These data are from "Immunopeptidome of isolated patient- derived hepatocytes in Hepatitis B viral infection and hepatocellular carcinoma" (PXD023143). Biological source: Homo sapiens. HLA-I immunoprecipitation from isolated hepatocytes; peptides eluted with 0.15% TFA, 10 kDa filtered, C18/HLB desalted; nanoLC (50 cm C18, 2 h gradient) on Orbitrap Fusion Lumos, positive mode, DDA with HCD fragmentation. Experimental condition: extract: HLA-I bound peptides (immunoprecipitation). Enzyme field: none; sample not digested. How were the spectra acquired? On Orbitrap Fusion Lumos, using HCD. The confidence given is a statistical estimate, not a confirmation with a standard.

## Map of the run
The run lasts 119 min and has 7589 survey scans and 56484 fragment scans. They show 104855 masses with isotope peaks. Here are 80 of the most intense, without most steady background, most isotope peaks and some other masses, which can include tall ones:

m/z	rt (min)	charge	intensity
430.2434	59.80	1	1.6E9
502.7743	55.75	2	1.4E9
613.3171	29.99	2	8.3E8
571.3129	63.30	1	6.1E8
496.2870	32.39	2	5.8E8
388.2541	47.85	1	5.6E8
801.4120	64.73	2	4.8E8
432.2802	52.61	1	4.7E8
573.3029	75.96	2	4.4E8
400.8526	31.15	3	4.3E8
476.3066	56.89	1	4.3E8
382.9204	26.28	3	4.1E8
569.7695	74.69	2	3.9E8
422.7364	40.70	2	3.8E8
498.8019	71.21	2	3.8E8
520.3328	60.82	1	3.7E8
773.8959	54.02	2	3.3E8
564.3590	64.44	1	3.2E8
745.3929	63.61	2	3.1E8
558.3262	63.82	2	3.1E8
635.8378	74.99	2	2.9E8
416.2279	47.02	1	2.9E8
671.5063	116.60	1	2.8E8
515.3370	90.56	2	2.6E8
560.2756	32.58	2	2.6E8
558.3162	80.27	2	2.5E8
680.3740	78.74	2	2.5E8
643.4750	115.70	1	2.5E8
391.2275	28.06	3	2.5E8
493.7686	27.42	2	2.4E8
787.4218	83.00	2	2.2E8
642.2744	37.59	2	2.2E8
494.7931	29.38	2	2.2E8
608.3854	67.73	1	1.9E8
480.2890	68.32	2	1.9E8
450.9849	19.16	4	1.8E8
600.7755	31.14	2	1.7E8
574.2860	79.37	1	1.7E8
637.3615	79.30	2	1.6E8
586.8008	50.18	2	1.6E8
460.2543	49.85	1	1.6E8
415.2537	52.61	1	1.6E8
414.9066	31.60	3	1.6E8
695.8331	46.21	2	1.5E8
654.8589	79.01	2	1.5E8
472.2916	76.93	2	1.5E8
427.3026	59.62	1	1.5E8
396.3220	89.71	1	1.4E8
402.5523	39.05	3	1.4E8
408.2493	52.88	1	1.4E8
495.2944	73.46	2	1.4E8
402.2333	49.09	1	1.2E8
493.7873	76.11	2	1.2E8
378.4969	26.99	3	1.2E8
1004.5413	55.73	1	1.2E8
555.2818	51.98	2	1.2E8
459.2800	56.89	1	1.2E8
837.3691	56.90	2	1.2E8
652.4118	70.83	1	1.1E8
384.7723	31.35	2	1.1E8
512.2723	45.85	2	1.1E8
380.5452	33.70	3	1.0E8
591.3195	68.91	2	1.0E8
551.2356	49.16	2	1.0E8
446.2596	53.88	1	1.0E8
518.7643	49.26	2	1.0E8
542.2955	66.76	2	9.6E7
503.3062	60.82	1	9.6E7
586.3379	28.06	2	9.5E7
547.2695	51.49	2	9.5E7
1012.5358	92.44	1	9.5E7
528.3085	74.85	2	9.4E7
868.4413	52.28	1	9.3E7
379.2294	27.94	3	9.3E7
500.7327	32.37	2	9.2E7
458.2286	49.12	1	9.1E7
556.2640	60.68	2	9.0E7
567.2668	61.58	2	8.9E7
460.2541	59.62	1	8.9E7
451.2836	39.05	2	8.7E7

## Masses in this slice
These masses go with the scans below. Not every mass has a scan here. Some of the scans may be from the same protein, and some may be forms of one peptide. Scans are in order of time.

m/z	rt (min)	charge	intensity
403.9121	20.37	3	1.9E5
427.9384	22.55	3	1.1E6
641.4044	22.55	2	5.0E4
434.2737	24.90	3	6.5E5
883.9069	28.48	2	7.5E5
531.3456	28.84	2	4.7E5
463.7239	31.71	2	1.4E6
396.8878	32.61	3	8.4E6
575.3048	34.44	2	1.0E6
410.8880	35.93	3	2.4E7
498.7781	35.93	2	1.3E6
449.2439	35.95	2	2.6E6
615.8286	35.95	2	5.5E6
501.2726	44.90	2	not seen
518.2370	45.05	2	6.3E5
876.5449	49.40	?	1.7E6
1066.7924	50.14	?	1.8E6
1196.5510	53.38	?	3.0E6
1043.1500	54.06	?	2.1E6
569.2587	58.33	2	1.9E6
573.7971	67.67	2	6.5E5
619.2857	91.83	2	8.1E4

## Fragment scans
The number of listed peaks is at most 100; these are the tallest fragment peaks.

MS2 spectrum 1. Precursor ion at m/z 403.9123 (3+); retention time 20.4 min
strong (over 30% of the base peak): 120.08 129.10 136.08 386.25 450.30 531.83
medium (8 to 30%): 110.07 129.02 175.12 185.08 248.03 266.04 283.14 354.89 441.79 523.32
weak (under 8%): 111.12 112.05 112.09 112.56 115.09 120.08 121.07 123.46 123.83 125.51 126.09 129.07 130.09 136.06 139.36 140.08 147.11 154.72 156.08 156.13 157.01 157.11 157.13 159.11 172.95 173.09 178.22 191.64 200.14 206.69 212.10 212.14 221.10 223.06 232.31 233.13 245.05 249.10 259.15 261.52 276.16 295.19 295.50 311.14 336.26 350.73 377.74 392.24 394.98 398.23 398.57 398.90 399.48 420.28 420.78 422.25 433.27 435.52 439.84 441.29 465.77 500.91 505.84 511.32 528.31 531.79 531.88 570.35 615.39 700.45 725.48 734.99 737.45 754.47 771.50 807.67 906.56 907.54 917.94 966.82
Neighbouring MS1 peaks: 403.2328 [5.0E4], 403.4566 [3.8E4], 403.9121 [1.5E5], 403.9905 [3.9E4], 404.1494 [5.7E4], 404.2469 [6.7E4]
Call: FYKAIQKRR (99%)
Source protein: Lanosterol 14-alpha demethylase (CYP51A1, Q16850)
Matched peaks: imm(R-NH3) 112.09 | imm(F) 120.08 | imm(Y) 136.08 | y1-H2O 157.11 | y1 175.12 | int(KA) 200.14 | a2 283.14 | b2 311.14 | y5++ 350.73 | y8+++ 354.89 | y6-NH3++ 377.74 | y6++ 386.25 | parent-NH3+++ 398.23 | y7-NH3++ 441.79 | y7++ 450.30 | y8-NH3++ 523.32 | y8++ 531.83 | y4-NH3 570.35 | y5 700.45 | y6-NH3 754.47 | y6 771.50

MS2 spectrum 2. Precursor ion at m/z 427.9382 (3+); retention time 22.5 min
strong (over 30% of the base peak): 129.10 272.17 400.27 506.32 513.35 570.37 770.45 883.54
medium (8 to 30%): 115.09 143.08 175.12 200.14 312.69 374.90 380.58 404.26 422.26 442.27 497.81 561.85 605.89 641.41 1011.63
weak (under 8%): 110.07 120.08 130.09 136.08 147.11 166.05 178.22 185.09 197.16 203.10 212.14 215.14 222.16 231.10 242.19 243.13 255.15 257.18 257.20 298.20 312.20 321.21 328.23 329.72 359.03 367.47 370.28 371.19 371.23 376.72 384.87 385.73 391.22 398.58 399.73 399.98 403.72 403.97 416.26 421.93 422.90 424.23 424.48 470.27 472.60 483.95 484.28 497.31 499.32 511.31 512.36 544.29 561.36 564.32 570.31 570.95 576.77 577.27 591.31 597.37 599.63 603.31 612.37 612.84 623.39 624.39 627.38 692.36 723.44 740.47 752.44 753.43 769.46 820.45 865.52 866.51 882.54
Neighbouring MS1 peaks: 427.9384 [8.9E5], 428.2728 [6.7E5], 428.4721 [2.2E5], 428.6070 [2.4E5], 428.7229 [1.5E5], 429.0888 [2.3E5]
Call: AAKKLEQLKPR (99%)
Source protein: Talin-1 (TLN1, Q9Y490) (or a close relative)
Matched peaks: a2 115.09 | b2 143.08 | y1 175.12 | b4++ 200.14 | int(LE-CO) 215.14 | int(KL) 242.19 | int(LE) 243.13 | y2-NH3 255.15 | y4++ 257.18 | int(KK) 257.20 | y2 272.17 | int(AKK) 328.23 | int(KKL) 370.28 | int(LEQ) 371.19 | int(KLE) 371.23 | b7-NH3++ 376.72 | y9+++ 380.58 | y6++ 385.73 | y3 400.27 | y10+++ 404.26 | parent-H2O+++ 421.93 | parent-NH3+++ 422.26 | y7++ 442.27 | int(LEQL) 484.28 | y8-NH3++ 497.81 | int(KKLE) 499.32 | y8++ 506.32 | b5 512.36 | y4 513.35 | y9-H2O++ 561.36 | y9-NH3++ 561.85 | y9++ 570.37 | y10-NH3++ 597.37 | y10++ 605.89 | b6-H2O 623.39 | y5-NH3 624.39 | b7-NH3 752.44 | y6-NH3 753.43 | b7 769.46 | y6 770.45 | b8-NH3 865.52 | y7-NH3 866.51 | b8 882.54 | y7 883.54 | y8 1011.63

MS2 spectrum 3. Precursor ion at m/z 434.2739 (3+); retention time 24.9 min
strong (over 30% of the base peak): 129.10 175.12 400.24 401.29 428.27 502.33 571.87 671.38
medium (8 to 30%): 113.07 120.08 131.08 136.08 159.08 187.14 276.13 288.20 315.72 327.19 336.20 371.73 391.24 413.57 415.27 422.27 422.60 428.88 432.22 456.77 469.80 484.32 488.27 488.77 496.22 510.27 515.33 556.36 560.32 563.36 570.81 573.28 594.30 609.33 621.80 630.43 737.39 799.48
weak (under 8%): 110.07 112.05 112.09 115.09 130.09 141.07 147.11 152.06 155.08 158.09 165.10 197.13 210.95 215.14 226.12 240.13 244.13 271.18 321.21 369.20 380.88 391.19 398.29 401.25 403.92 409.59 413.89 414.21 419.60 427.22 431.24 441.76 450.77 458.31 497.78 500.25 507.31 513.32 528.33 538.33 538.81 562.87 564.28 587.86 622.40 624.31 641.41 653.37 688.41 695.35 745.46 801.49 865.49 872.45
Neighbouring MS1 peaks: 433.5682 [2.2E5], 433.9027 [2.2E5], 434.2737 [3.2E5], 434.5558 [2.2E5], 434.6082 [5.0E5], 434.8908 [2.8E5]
Call: GTLRKDKTLLR (99%)
Source protein: Talin-1 (TLN1, Q9Y490)
Matched peaks: imm(R-NH3) 112.09 | a2 131.08 | b2-H2O 141.07 | y1-NH3 158.09 | b2 159.08 | y1 175.12 | int(TL-CO) 187.14 | int(TL-H2O) 197.13 | int(TL) 215.14 | int(KD) 244.13 | y2-NH3 271.18 | y2 288.20 | y5++ 315.72 | b6-H2O++ 327.19 | b6++ 336.20 | b7-H2O++ 391.24 | int(LRK) 398.29 | b7++ 400.24 | y3 401.29 | y10+++ 415.27 | parent-H2O+++ 428.27 | b8-H2O++ 441.76 | b8++ 450.77 | y4-H2O 484.32 | y4 502.33 | b9++ 507.31 | int(LRKD) 513.32 | y8++ 515.33 | int(RKDK) 528.33 | b5 556.36 | y9-H2O++ 562.87 | y9-NH3++ 563.36 | y9++ 571.87 | y10++ 622.40 | y5 630.43 | b6-H2O 653.37 | b6 671.38 | y6 745.46 | b7 799.48
Likely co-fragmented peptide: GTFQKLKSM(+15.99)SR/3 at m/z 433.57, with y4 496.22 | y5 624.31 | y6 737.39 | y7 865.49

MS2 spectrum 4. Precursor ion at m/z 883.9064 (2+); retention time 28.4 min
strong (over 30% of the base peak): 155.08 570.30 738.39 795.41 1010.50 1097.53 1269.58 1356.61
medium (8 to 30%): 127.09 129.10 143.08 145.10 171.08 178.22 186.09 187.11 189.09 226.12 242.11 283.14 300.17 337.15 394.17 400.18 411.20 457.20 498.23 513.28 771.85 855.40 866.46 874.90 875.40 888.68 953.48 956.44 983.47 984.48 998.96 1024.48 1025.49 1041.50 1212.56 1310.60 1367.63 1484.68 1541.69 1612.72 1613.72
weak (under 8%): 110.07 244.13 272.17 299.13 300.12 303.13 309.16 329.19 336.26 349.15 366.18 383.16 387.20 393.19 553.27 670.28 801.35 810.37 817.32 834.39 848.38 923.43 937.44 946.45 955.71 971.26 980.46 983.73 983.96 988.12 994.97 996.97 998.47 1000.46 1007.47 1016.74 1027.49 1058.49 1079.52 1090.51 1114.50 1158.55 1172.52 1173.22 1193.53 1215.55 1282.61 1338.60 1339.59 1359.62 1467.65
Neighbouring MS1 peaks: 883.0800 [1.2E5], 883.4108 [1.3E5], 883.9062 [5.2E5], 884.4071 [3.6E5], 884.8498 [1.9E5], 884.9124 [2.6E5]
Call: unknown

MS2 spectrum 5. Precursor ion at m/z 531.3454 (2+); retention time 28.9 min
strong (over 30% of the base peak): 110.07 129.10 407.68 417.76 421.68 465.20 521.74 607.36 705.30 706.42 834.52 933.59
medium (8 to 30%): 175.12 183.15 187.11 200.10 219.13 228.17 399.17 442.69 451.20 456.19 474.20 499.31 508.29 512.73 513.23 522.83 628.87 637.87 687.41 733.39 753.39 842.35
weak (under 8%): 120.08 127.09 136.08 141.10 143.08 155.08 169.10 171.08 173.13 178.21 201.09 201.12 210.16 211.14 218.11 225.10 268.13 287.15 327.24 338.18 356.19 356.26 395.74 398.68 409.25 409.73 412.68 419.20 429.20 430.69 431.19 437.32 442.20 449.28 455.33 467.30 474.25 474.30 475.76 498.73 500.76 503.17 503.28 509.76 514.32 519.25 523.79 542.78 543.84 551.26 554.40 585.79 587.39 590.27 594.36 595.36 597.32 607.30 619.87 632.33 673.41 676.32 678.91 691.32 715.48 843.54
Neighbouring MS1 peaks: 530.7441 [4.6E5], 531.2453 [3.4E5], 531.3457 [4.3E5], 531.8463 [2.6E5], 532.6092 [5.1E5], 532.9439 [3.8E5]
Call: KVKVVYVAR (99%)
Source protein: Sulfotransferase 1A1 (SULT1A1, P50225) (or a close relative)
Matched peaks: imm(Y) 136.08 | y1 175.12 | b2-H2O 210.16 | b2-NH3 211.14 | b2 228.17 | int(VKV) 327.24 | b3 356.26 | y7-NH3++ 409.25 | y7++ 417.76 | b4-H2O 437.32 | b4 455.33 | y8++ 467.30 | y4 508.29 | parent-NH3++ 522.83 | b5 554.40 | y5 607.36 | y6 706.42 | y7 834.52 | y8 933.59
Likely co-fragmented peptide: FRDGNDHSL/2 at m/z 530.74, with y2 219.13 | y3 356.19 | b3 419.20 | b5 590.27 | b6 705.30 | b7 842.35

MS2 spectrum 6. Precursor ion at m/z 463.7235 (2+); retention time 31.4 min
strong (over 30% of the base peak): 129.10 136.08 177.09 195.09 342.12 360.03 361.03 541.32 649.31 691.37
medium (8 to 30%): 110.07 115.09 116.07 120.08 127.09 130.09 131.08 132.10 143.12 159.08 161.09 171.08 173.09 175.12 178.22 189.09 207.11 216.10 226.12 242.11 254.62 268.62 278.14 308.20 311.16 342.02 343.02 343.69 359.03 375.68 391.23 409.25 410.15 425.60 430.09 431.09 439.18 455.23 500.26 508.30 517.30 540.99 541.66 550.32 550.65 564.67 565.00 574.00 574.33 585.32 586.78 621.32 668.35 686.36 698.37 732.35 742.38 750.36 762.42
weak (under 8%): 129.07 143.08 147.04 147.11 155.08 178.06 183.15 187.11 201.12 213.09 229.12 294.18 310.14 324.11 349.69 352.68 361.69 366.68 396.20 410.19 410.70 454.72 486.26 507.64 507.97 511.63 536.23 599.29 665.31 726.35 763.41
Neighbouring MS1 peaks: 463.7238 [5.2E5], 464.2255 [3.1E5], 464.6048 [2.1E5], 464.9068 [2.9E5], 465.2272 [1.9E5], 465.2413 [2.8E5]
Call: GHM(+15.99)PPLTSA (99%)
Source protein: Talin-1 (TLN1, Q9Y490) (or a close relative)
Matched peaks: imm(H) 110.07 | y2-H2O 159.08 | y2 177.09 | b2 195.09 | b5++ 268.62 | y3 278.14 | int(PPL) 308.20 | b3-H2O 324.11 | b3 342.12 | b7-H2O++ 366.68 | b7++ 375.68 | int(PPLT) 409.25 | b4 439.18 | parent-H2O++ 454.72 | int(M(+15.99)PPL) 455.23 | b5 536.23 | b6-CH4SO 585.32 | a6 621.32 | b6 649.31 | b7-CH4SO 686.36 | b7 750.36

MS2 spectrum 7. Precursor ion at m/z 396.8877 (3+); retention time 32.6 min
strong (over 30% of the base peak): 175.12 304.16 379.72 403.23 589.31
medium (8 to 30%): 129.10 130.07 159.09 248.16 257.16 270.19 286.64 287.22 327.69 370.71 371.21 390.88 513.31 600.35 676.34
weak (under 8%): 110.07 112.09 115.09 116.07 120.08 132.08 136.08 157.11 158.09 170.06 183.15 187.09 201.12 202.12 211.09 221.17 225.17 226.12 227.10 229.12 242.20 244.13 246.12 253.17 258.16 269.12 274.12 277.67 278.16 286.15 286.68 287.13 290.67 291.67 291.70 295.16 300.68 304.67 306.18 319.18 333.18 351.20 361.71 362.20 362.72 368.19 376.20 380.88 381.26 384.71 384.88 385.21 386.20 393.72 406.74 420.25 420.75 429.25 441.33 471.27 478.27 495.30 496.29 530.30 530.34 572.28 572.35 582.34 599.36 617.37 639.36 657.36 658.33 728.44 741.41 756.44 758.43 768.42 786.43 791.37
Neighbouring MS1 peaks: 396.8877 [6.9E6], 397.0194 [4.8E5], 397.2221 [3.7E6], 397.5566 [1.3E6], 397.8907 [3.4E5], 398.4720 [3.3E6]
Call: RLKDSWVER (99%)
Source protein: Lanosterol 14-alpha demethylase (CYP51A1, Q16850)
Matched peaks: imm(R-NH3) 112.09 | y1-H2O 157.11 | y1-NH3 158.09 | imm(W) 159.09 | y1 175.12 | int(VE-CO) 201.12 | y3++ 202.12 | int(VE) 229.12 | a2 242.20 | int(KD) 244.13 | int(SW-CO) 246.12 | b4-H2O++ 248.16 | b2-NH3 253.17 | b4++ 257.16 | b2 270.19 | int(SW) 274.12 | y2-H2O 286.15 | y4-NH3++ 286.64 | y2-NH3 287.13 | b5-H2O++ 291.67 | y4++ 295.16 | b5++ 300.68 | y2 304.16 | b3-NH3 381.26 | b6-H2O++ 384.71 | y3-NH3 386.20 | parent-H2O+++ 390.88 | b6++ 393.72 | y3 403.23 | b4-H2O 495.30 | b4-NH3 496.29 | b4 513.31 | y4-NH3 572.28 | a5 572.35 | b5-H2O 582.34 | y4 589.31 | b5 600.35 | y5-H2O 658.33 | y5 676.34 | a6 758.43 | b6-H2O 768.42 | b6 786.43 | y6 791.37

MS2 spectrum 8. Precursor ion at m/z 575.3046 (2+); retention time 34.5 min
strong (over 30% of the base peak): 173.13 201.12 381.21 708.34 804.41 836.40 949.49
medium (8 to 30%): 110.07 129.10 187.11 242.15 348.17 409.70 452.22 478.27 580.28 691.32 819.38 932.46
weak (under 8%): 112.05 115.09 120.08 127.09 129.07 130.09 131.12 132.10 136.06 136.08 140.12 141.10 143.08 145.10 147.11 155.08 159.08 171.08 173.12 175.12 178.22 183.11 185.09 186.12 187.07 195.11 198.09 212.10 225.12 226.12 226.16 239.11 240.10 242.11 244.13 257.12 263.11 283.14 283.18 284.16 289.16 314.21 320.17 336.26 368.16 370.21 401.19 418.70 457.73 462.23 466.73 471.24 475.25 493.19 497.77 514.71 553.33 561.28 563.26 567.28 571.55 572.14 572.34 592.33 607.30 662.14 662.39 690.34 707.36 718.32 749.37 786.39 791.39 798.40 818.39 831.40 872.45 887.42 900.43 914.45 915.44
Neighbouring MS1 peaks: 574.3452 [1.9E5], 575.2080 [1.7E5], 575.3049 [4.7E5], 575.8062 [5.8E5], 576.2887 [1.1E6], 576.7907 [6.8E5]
Call: TVLQQQYNR (99%)
Source protein: Talin-1 (TLN1, Q9Y490)
Matched peaks: imm(Y) 136.08 | a2 173.13 | y1 175.12 | b2-H2O 183.11 | b2 201.12 | int(LQ) 242.15 | int(QQ) 257.12 | y2 289.16 | b3 314.21 | int(LQQ) 370.21 | y6++ 418.70 | y3 452.22 | y7-NH3++ 466.73 | y7++ 475.25 | y4 580.28 | y5-NH3 691.32 | y5 708.34 | y6-NH3 819.38 | y6 836.40 | y7-NH3 932.46 | y7 949.49

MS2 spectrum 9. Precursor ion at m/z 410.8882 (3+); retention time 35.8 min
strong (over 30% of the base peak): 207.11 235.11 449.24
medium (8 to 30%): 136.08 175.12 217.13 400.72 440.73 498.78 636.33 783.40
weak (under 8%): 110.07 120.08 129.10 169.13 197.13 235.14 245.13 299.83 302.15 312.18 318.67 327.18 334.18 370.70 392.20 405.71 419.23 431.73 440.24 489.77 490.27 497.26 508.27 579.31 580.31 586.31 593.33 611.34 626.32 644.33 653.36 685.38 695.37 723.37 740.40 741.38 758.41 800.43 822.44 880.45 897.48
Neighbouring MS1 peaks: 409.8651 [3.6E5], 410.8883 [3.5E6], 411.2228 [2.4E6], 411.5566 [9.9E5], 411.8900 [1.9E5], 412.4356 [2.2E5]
Call: AYVPFGAGRHR (99%)
Source protein: Lanosterol 14-alpha demethylase (CYP51A1, Q16850)
Matched peaks: imm(H) 110.07 | imm(F) 120.08 | imm(Y) 136.08 | int(VP-CO) 169.13 | y1 175.12 | int(VP) 197.13 | a2 207.11 | int(PF-CO) 217.13 | b2 235.11 | int(PF) 245.13 | y8+++ 299.83 | int(PFG) 302.15 | y2 312.18 | y6-NH3++ 318.67 | y6++ 327.18 | b3 334.18 | y7-NH3++ 392.20 | y7++ 400.72 | y8-NH3++ 440.73 | y8++ 449.24 | y9-NH3++ 490.27 | y9++ 498.78 | y4-NH3 508.27 | y5-NH3 579.31 | y10++ 580.31 | int(PFGAGR) 586.31 | y6-NH3 636.33 | y6 653.36 | y7-NH3 783.40 | y7 800.43 | y8-NH3 880.45 | y8 897.48

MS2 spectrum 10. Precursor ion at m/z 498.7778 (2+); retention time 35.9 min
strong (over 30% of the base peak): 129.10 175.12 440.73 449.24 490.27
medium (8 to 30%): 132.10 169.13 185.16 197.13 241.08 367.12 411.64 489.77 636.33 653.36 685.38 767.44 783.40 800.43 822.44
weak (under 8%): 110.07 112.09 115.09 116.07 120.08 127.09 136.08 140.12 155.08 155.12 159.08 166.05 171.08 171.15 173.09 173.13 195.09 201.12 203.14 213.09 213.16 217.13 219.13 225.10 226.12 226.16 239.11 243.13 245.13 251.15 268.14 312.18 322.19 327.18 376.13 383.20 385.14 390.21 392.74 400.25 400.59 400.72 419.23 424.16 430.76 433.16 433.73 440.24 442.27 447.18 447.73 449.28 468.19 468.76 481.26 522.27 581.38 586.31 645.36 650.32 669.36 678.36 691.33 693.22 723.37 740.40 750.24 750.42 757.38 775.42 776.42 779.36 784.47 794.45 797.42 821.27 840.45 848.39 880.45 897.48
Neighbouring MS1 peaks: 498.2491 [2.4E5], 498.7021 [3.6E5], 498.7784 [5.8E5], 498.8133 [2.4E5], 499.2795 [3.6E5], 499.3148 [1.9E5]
Compared with scan 9, the neutral mass is about 234.10 Da lighter. Shared peaks include that scan's y1, y2, y6, y6++, y7, y7++, y8 and y8++.
Call: VPFGAGRHR (99%)
Source protein: Lanosterol 14-alpha demethylase (CYP51A1, Q16850)
Matched peaks: imm(H) 110.07 | imm(R-NH3) 112.09 | imm(F) 120.08 | a2 169.13 | y1 175.12 | b2 197.13 | int(PF-CO) 217.13 | int(PF) 245.13 | y2 312.18 | y6++ 327.18 | b4-H2O 383.20 | y7++ 400.72 | y8-NH3++ 440.73 | y8++ 449.24 | parent-H2O++ 489.77 | parent-NH3++ 490.27 | int(PFGAGR) 586.31 | y6-NH3 636.33 | y6 653.36 | b7 685.38 | y7-NH3 783.40 | a8 794.45 | y7 800.43 | b8 822.44 | y8-NH3 880.45 | y8 897.48

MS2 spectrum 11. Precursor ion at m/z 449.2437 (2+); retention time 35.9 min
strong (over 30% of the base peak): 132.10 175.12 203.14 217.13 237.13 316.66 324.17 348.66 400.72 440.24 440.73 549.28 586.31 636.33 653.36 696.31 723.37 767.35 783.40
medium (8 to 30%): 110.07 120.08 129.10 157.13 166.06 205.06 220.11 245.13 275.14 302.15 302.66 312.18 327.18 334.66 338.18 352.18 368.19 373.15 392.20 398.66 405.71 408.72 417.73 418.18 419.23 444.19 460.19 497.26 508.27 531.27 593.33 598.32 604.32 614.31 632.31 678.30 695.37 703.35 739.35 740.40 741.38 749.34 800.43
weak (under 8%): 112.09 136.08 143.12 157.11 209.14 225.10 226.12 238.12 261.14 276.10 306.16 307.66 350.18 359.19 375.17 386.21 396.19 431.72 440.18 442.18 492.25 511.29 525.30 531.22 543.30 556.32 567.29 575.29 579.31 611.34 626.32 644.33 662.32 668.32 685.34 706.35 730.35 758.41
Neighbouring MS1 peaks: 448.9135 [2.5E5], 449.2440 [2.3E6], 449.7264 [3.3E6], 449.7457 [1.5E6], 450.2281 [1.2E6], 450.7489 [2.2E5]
Against scan 10, this peptide measures about 99.07 Da lighter. Recurring here: scan 10's y1, y2, y6, y6++, y7 and y7++. Shifted by that mass: that scan's b7 to 586.31 (b6 here), b8 to 723.37 (b7 here).
Call: PFGAGRHR (99%)
Source protein: Lanosterol 14-alpha demethylase (CYP51A1, Q16850)
Matched peaks: imm(H) 110.07 | imm(R-NH3) 112.09 | imm(F) 120.08 | y1-H2O 157.11 | y1 175.12 | a2 217.13 | b2 245.13 | b3 302.15 | y2 312.18 | y6++ 327.18 | y7-NH3++ 392.20 | y7++ 400.72 | parent-H2O++ 440.24 | parent-NH3++ 440.73 | y4-NH3 508.27 | y4 525.30 | y5-NH3 579.31 | b6 586.31 | y6-NH3 636.33 | y6 653.36 | a7 695.37 | b7-NH3 706.35 | b7 723.37 | y7-NH3 783.40 | y7 800.43
Likely co-fragmented peptide: VHSPAGM(+15.99)AL/2 at m/z 449.73, with y1 132.10 | y2 203.14 | b2 237.13 | b3 324.17 | b5 492.25 | b6 549.28 | y6 575.29 | y7 662.32 | b7 696.31 | b8 767.35

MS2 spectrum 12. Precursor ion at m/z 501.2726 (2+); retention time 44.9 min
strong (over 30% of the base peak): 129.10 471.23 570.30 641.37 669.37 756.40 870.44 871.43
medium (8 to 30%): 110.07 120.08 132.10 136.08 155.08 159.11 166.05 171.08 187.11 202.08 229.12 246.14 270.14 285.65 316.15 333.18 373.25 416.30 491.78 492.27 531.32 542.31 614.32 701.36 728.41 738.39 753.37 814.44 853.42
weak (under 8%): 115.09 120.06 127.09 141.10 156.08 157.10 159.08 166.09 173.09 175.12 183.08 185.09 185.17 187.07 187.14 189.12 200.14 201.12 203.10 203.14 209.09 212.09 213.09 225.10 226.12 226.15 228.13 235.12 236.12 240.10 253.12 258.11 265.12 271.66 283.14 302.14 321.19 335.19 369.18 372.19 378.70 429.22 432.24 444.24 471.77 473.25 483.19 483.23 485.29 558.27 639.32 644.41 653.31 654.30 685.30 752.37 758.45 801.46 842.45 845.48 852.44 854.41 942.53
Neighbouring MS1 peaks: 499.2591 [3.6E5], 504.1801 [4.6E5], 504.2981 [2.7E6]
Call: DRAQVVSNL (99%)
Source protein: Talin-1 (TLN1, Q9Y490)
Matched peaks: y1 132.10 | int(VS-CO) 159.11 | int(VS) 187.11 | int(SN) 202.08 | y2-H2O 228.13 | y2-NH3 229.12 | b4++ 236.12 | y2 246.14 | b5++ 285.65 | y3-NH3 316.15 | y3 333.18 | b6++ 335.19 | b7++ 378.70 | y4 432.24 | b4 471.23 | a5 542.31 | b5 570.30 | a6 641.37 | b6 669.37 | a7 728.41 | b7-H2O 738.39 | b7 756.40 | a8 842.45 | b8-H2O 852.44 | b8-NH3 853.42 | b8 870.44

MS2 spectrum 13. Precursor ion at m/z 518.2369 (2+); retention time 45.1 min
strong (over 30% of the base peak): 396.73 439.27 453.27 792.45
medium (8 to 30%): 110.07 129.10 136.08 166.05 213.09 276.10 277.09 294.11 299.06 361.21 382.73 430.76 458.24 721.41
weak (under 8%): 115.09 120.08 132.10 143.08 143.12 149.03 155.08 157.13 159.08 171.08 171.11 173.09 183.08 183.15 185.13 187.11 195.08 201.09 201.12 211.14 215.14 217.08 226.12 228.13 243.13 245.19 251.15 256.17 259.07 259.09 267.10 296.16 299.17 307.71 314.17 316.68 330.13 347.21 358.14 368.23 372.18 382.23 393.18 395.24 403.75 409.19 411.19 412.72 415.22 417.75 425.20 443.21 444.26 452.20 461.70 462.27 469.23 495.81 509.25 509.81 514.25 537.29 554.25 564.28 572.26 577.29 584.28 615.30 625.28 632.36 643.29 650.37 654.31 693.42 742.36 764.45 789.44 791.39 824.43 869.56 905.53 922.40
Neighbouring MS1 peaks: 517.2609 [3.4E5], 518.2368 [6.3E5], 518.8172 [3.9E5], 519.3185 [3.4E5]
Call: EALEEAVQM(+15.99) (99%)
Source protein: Talin-1 (TLN1, Q9Y490)
Matched peaks: y1 166.05 | a2 173.09 | b2-H2O 183.08 | b2 201.09 | y2-H2O 276.10 | y2-NH3 277.09 | y2 294.11 | b3-H2O 296.16 | b3 314.17 | y3 393.18 | a4 415.22 | b4-H2O 425.20 | b4 443.21 | b5-H2O 554.25 | b5 572.26 | a6 615.30 | b6-H2O 625.28 | b6 643.29 | b7 742.36
Likely co-fragmented peptide: HRDKLAAIL/2 at m/z 518.82, with y1 132.10 | y2 245.19 | b3 409.19 | b4 537.29 | b5 650.37 | b6 721.41 | b7 792.45 | b8 905.53

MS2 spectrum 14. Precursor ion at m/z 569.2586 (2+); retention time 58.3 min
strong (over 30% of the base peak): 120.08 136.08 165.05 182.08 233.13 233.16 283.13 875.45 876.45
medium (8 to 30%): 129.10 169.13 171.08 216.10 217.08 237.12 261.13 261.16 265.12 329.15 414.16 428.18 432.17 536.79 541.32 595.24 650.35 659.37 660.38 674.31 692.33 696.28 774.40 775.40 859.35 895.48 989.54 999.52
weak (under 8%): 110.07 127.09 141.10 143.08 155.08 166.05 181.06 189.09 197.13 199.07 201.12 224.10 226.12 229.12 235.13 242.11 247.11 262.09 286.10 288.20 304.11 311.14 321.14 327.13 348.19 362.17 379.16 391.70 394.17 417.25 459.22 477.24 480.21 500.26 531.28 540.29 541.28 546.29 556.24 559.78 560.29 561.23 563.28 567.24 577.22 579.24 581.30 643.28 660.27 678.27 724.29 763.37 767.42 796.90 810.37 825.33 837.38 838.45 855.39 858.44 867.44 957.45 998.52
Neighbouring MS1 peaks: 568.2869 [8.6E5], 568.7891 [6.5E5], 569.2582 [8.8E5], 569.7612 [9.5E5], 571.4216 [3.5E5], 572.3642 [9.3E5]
Call: FISESQYTY (99%)
Source protein: Complement factor H (CFH, P08603)
Matched peaks: imm(F) 120.08 | imm(Y) 136.08 | y1 182.08 | a2 233.16 | b2 261.16 | y2-H2O 265.12 | y2 283.13 | int(SES-H2O) 286.10 | int(SES) 304.11 | b3 348.19 | int(SQY) 379.16 | y3-H2O 428.18 | int(SESQ) 432.17 | b4-H2O 459.22 | b4 477.24 | int(SQYT) 480.21 | y4-H2O 556.24 | y5-H2O 643.28 | b6-H2O 674.31 | b6 692.33 | b7-H2O 837.38 | b7 855.39 | y7-H2O 859.35

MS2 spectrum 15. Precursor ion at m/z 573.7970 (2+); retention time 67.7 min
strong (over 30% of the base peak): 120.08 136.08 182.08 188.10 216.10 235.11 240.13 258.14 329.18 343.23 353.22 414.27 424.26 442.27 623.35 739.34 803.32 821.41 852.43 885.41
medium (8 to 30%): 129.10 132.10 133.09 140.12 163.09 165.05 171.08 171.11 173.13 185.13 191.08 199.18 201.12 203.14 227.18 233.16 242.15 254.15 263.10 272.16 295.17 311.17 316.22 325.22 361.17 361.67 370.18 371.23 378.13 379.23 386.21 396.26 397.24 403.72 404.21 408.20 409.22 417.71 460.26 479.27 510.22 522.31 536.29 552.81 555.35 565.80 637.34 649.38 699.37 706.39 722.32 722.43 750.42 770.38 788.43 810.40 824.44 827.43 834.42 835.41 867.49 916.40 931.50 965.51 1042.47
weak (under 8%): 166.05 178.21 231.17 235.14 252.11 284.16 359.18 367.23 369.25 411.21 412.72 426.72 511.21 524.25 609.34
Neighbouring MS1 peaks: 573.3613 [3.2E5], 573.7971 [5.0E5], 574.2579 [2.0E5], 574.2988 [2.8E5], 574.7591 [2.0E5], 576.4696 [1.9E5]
Call: NTTKFM(+15.99)LLY (99%)
Source protein: Lysosomal dipeptide transporter MFSD1 (MFSD1, Q9H3U5)
Matched peaks: imm(F) 120.08 | imm(Y) 136.08 | y1 182.08 | a2 188.10 | b2 216.10 | y2 295.17 | b6-H2O++ 361.17 | b6-NH3++ 361.67 | b6++ 370.18 | int(FM(+15.99)L) 408.20 | b7-H2O++ 417.71 | b7++ 426.72 | int(TKFM(+15.99)) 524.25 | int(KFM(+15.99)L) 536.29 | b6-NH3 722.32 | b6 739.34 | b7-CH4SO 788.43 | a7 824.44 | b7-H2O 834.42 | b7-NH3 835.41 | b7 852.43 | y7 931.50 | b8 965.51
Likely co-fragmented peptide: DFDM(+15.99)TLSRF/2 at m/z 574.26, with b2 263.10 | b3 378.13 | y3 409.22 | y4 522.31 | y5 623.35 | y6 770.38 | y7 885.41

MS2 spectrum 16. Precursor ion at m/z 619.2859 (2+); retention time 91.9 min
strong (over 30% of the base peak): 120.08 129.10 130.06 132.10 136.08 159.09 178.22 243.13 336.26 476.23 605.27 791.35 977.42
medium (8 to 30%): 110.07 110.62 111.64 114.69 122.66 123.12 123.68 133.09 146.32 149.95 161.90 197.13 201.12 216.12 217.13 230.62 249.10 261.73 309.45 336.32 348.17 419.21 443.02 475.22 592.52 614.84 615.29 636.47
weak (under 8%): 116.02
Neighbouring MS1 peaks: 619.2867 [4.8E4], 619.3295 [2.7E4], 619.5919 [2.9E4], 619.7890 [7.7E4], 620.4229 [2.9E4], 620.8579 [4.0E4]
Call: (-17.03)-QHVQEWWEL (99%)
Source protein: Sulfotransferase 1A1 (SULT1A1, P50225) (or a close relative)
Matched peaks: imm(H) 110.07 | y1 132.10 | imm(W) 159.09 | y2-H2O 243.13 | b2 249.10 | b3 348.17 | b4 476.23 | b5 605.27 | y4-H2O 615.29 | b6 791.35

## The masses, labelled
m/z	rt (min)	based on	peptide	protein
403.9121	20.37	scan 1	FYKAIQKRR	CYP51A1
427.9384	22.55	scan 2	AAKKLEQLKPR	TLN1 (or a close relative)
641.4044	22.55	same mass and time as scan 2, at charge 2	AAKKLEQLKPR	TLN1 (or a close relative)
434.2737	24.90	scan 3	GTLRKDKTLLR	TLN1
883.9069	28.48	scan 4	no label	-
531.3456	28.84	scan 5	KVKVVYVAR	SULT1A1 (or a close relative)
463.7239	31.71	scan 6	GHM(+15.99)PPLTSA	TLN1 (or a close relative)
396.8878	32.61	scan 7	RLKDSWVER	CYP51A1
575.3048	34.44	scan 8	TVLQQQYNR	TLN1
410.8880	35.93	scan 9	AYVPFGAGRHR	CYP51A1
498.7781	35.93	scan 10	VPFGAGRHR	CYP51A1
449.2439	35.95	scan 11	PFGAGRHR	CYP51A1
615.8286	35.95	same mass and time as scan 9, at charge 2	AYVPFGAGRHR	CYP51A1
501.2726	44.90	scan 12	DRAQVVSNL	TLN1
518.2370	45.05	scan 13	EALEEAVQM(+15.99)	TLN1
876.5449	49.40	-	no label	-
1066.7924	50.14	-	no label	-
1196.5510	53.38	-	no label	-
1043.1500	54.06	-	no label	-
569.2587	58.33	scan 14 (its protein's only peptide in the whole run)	FISESQYTY	CFH (rests on one peptide)
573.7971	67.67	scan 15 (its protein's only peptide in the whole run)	NTTKFM(+15.99)LLY	MFSD1 (rests on one peptide)
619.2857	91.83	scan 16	(-17.03)-QHVQEWWEL	SULT1A1 (or a close relative)

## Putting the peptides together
- Scans 1, 7, 9, 10 and 11: 5 peptides of Lanosterol 14-alpha demethylase (CYP51A1, Q16850). These scans cover residues 270-278, 416-424 and 444-454 of its 509 residues.
- Scans 2, 3, 6, 8, 12 and 13: 6 peptides of Talin-1 (TLN1, Q9Y490). These scans cover residues 143-153, 430-438, 483-491, 1297-1305, 1794-1802 and 2319-2329 of its 2541 residues. 2 of the peptides could also come from a close relative.
- Scans 5 and 16: 2 peptides of Sulfotransferase 1A1 (SULT1A1, P50225). These scans cover residues 122-130 and 174-182 of its 295 residues. Each could also come from a close relative.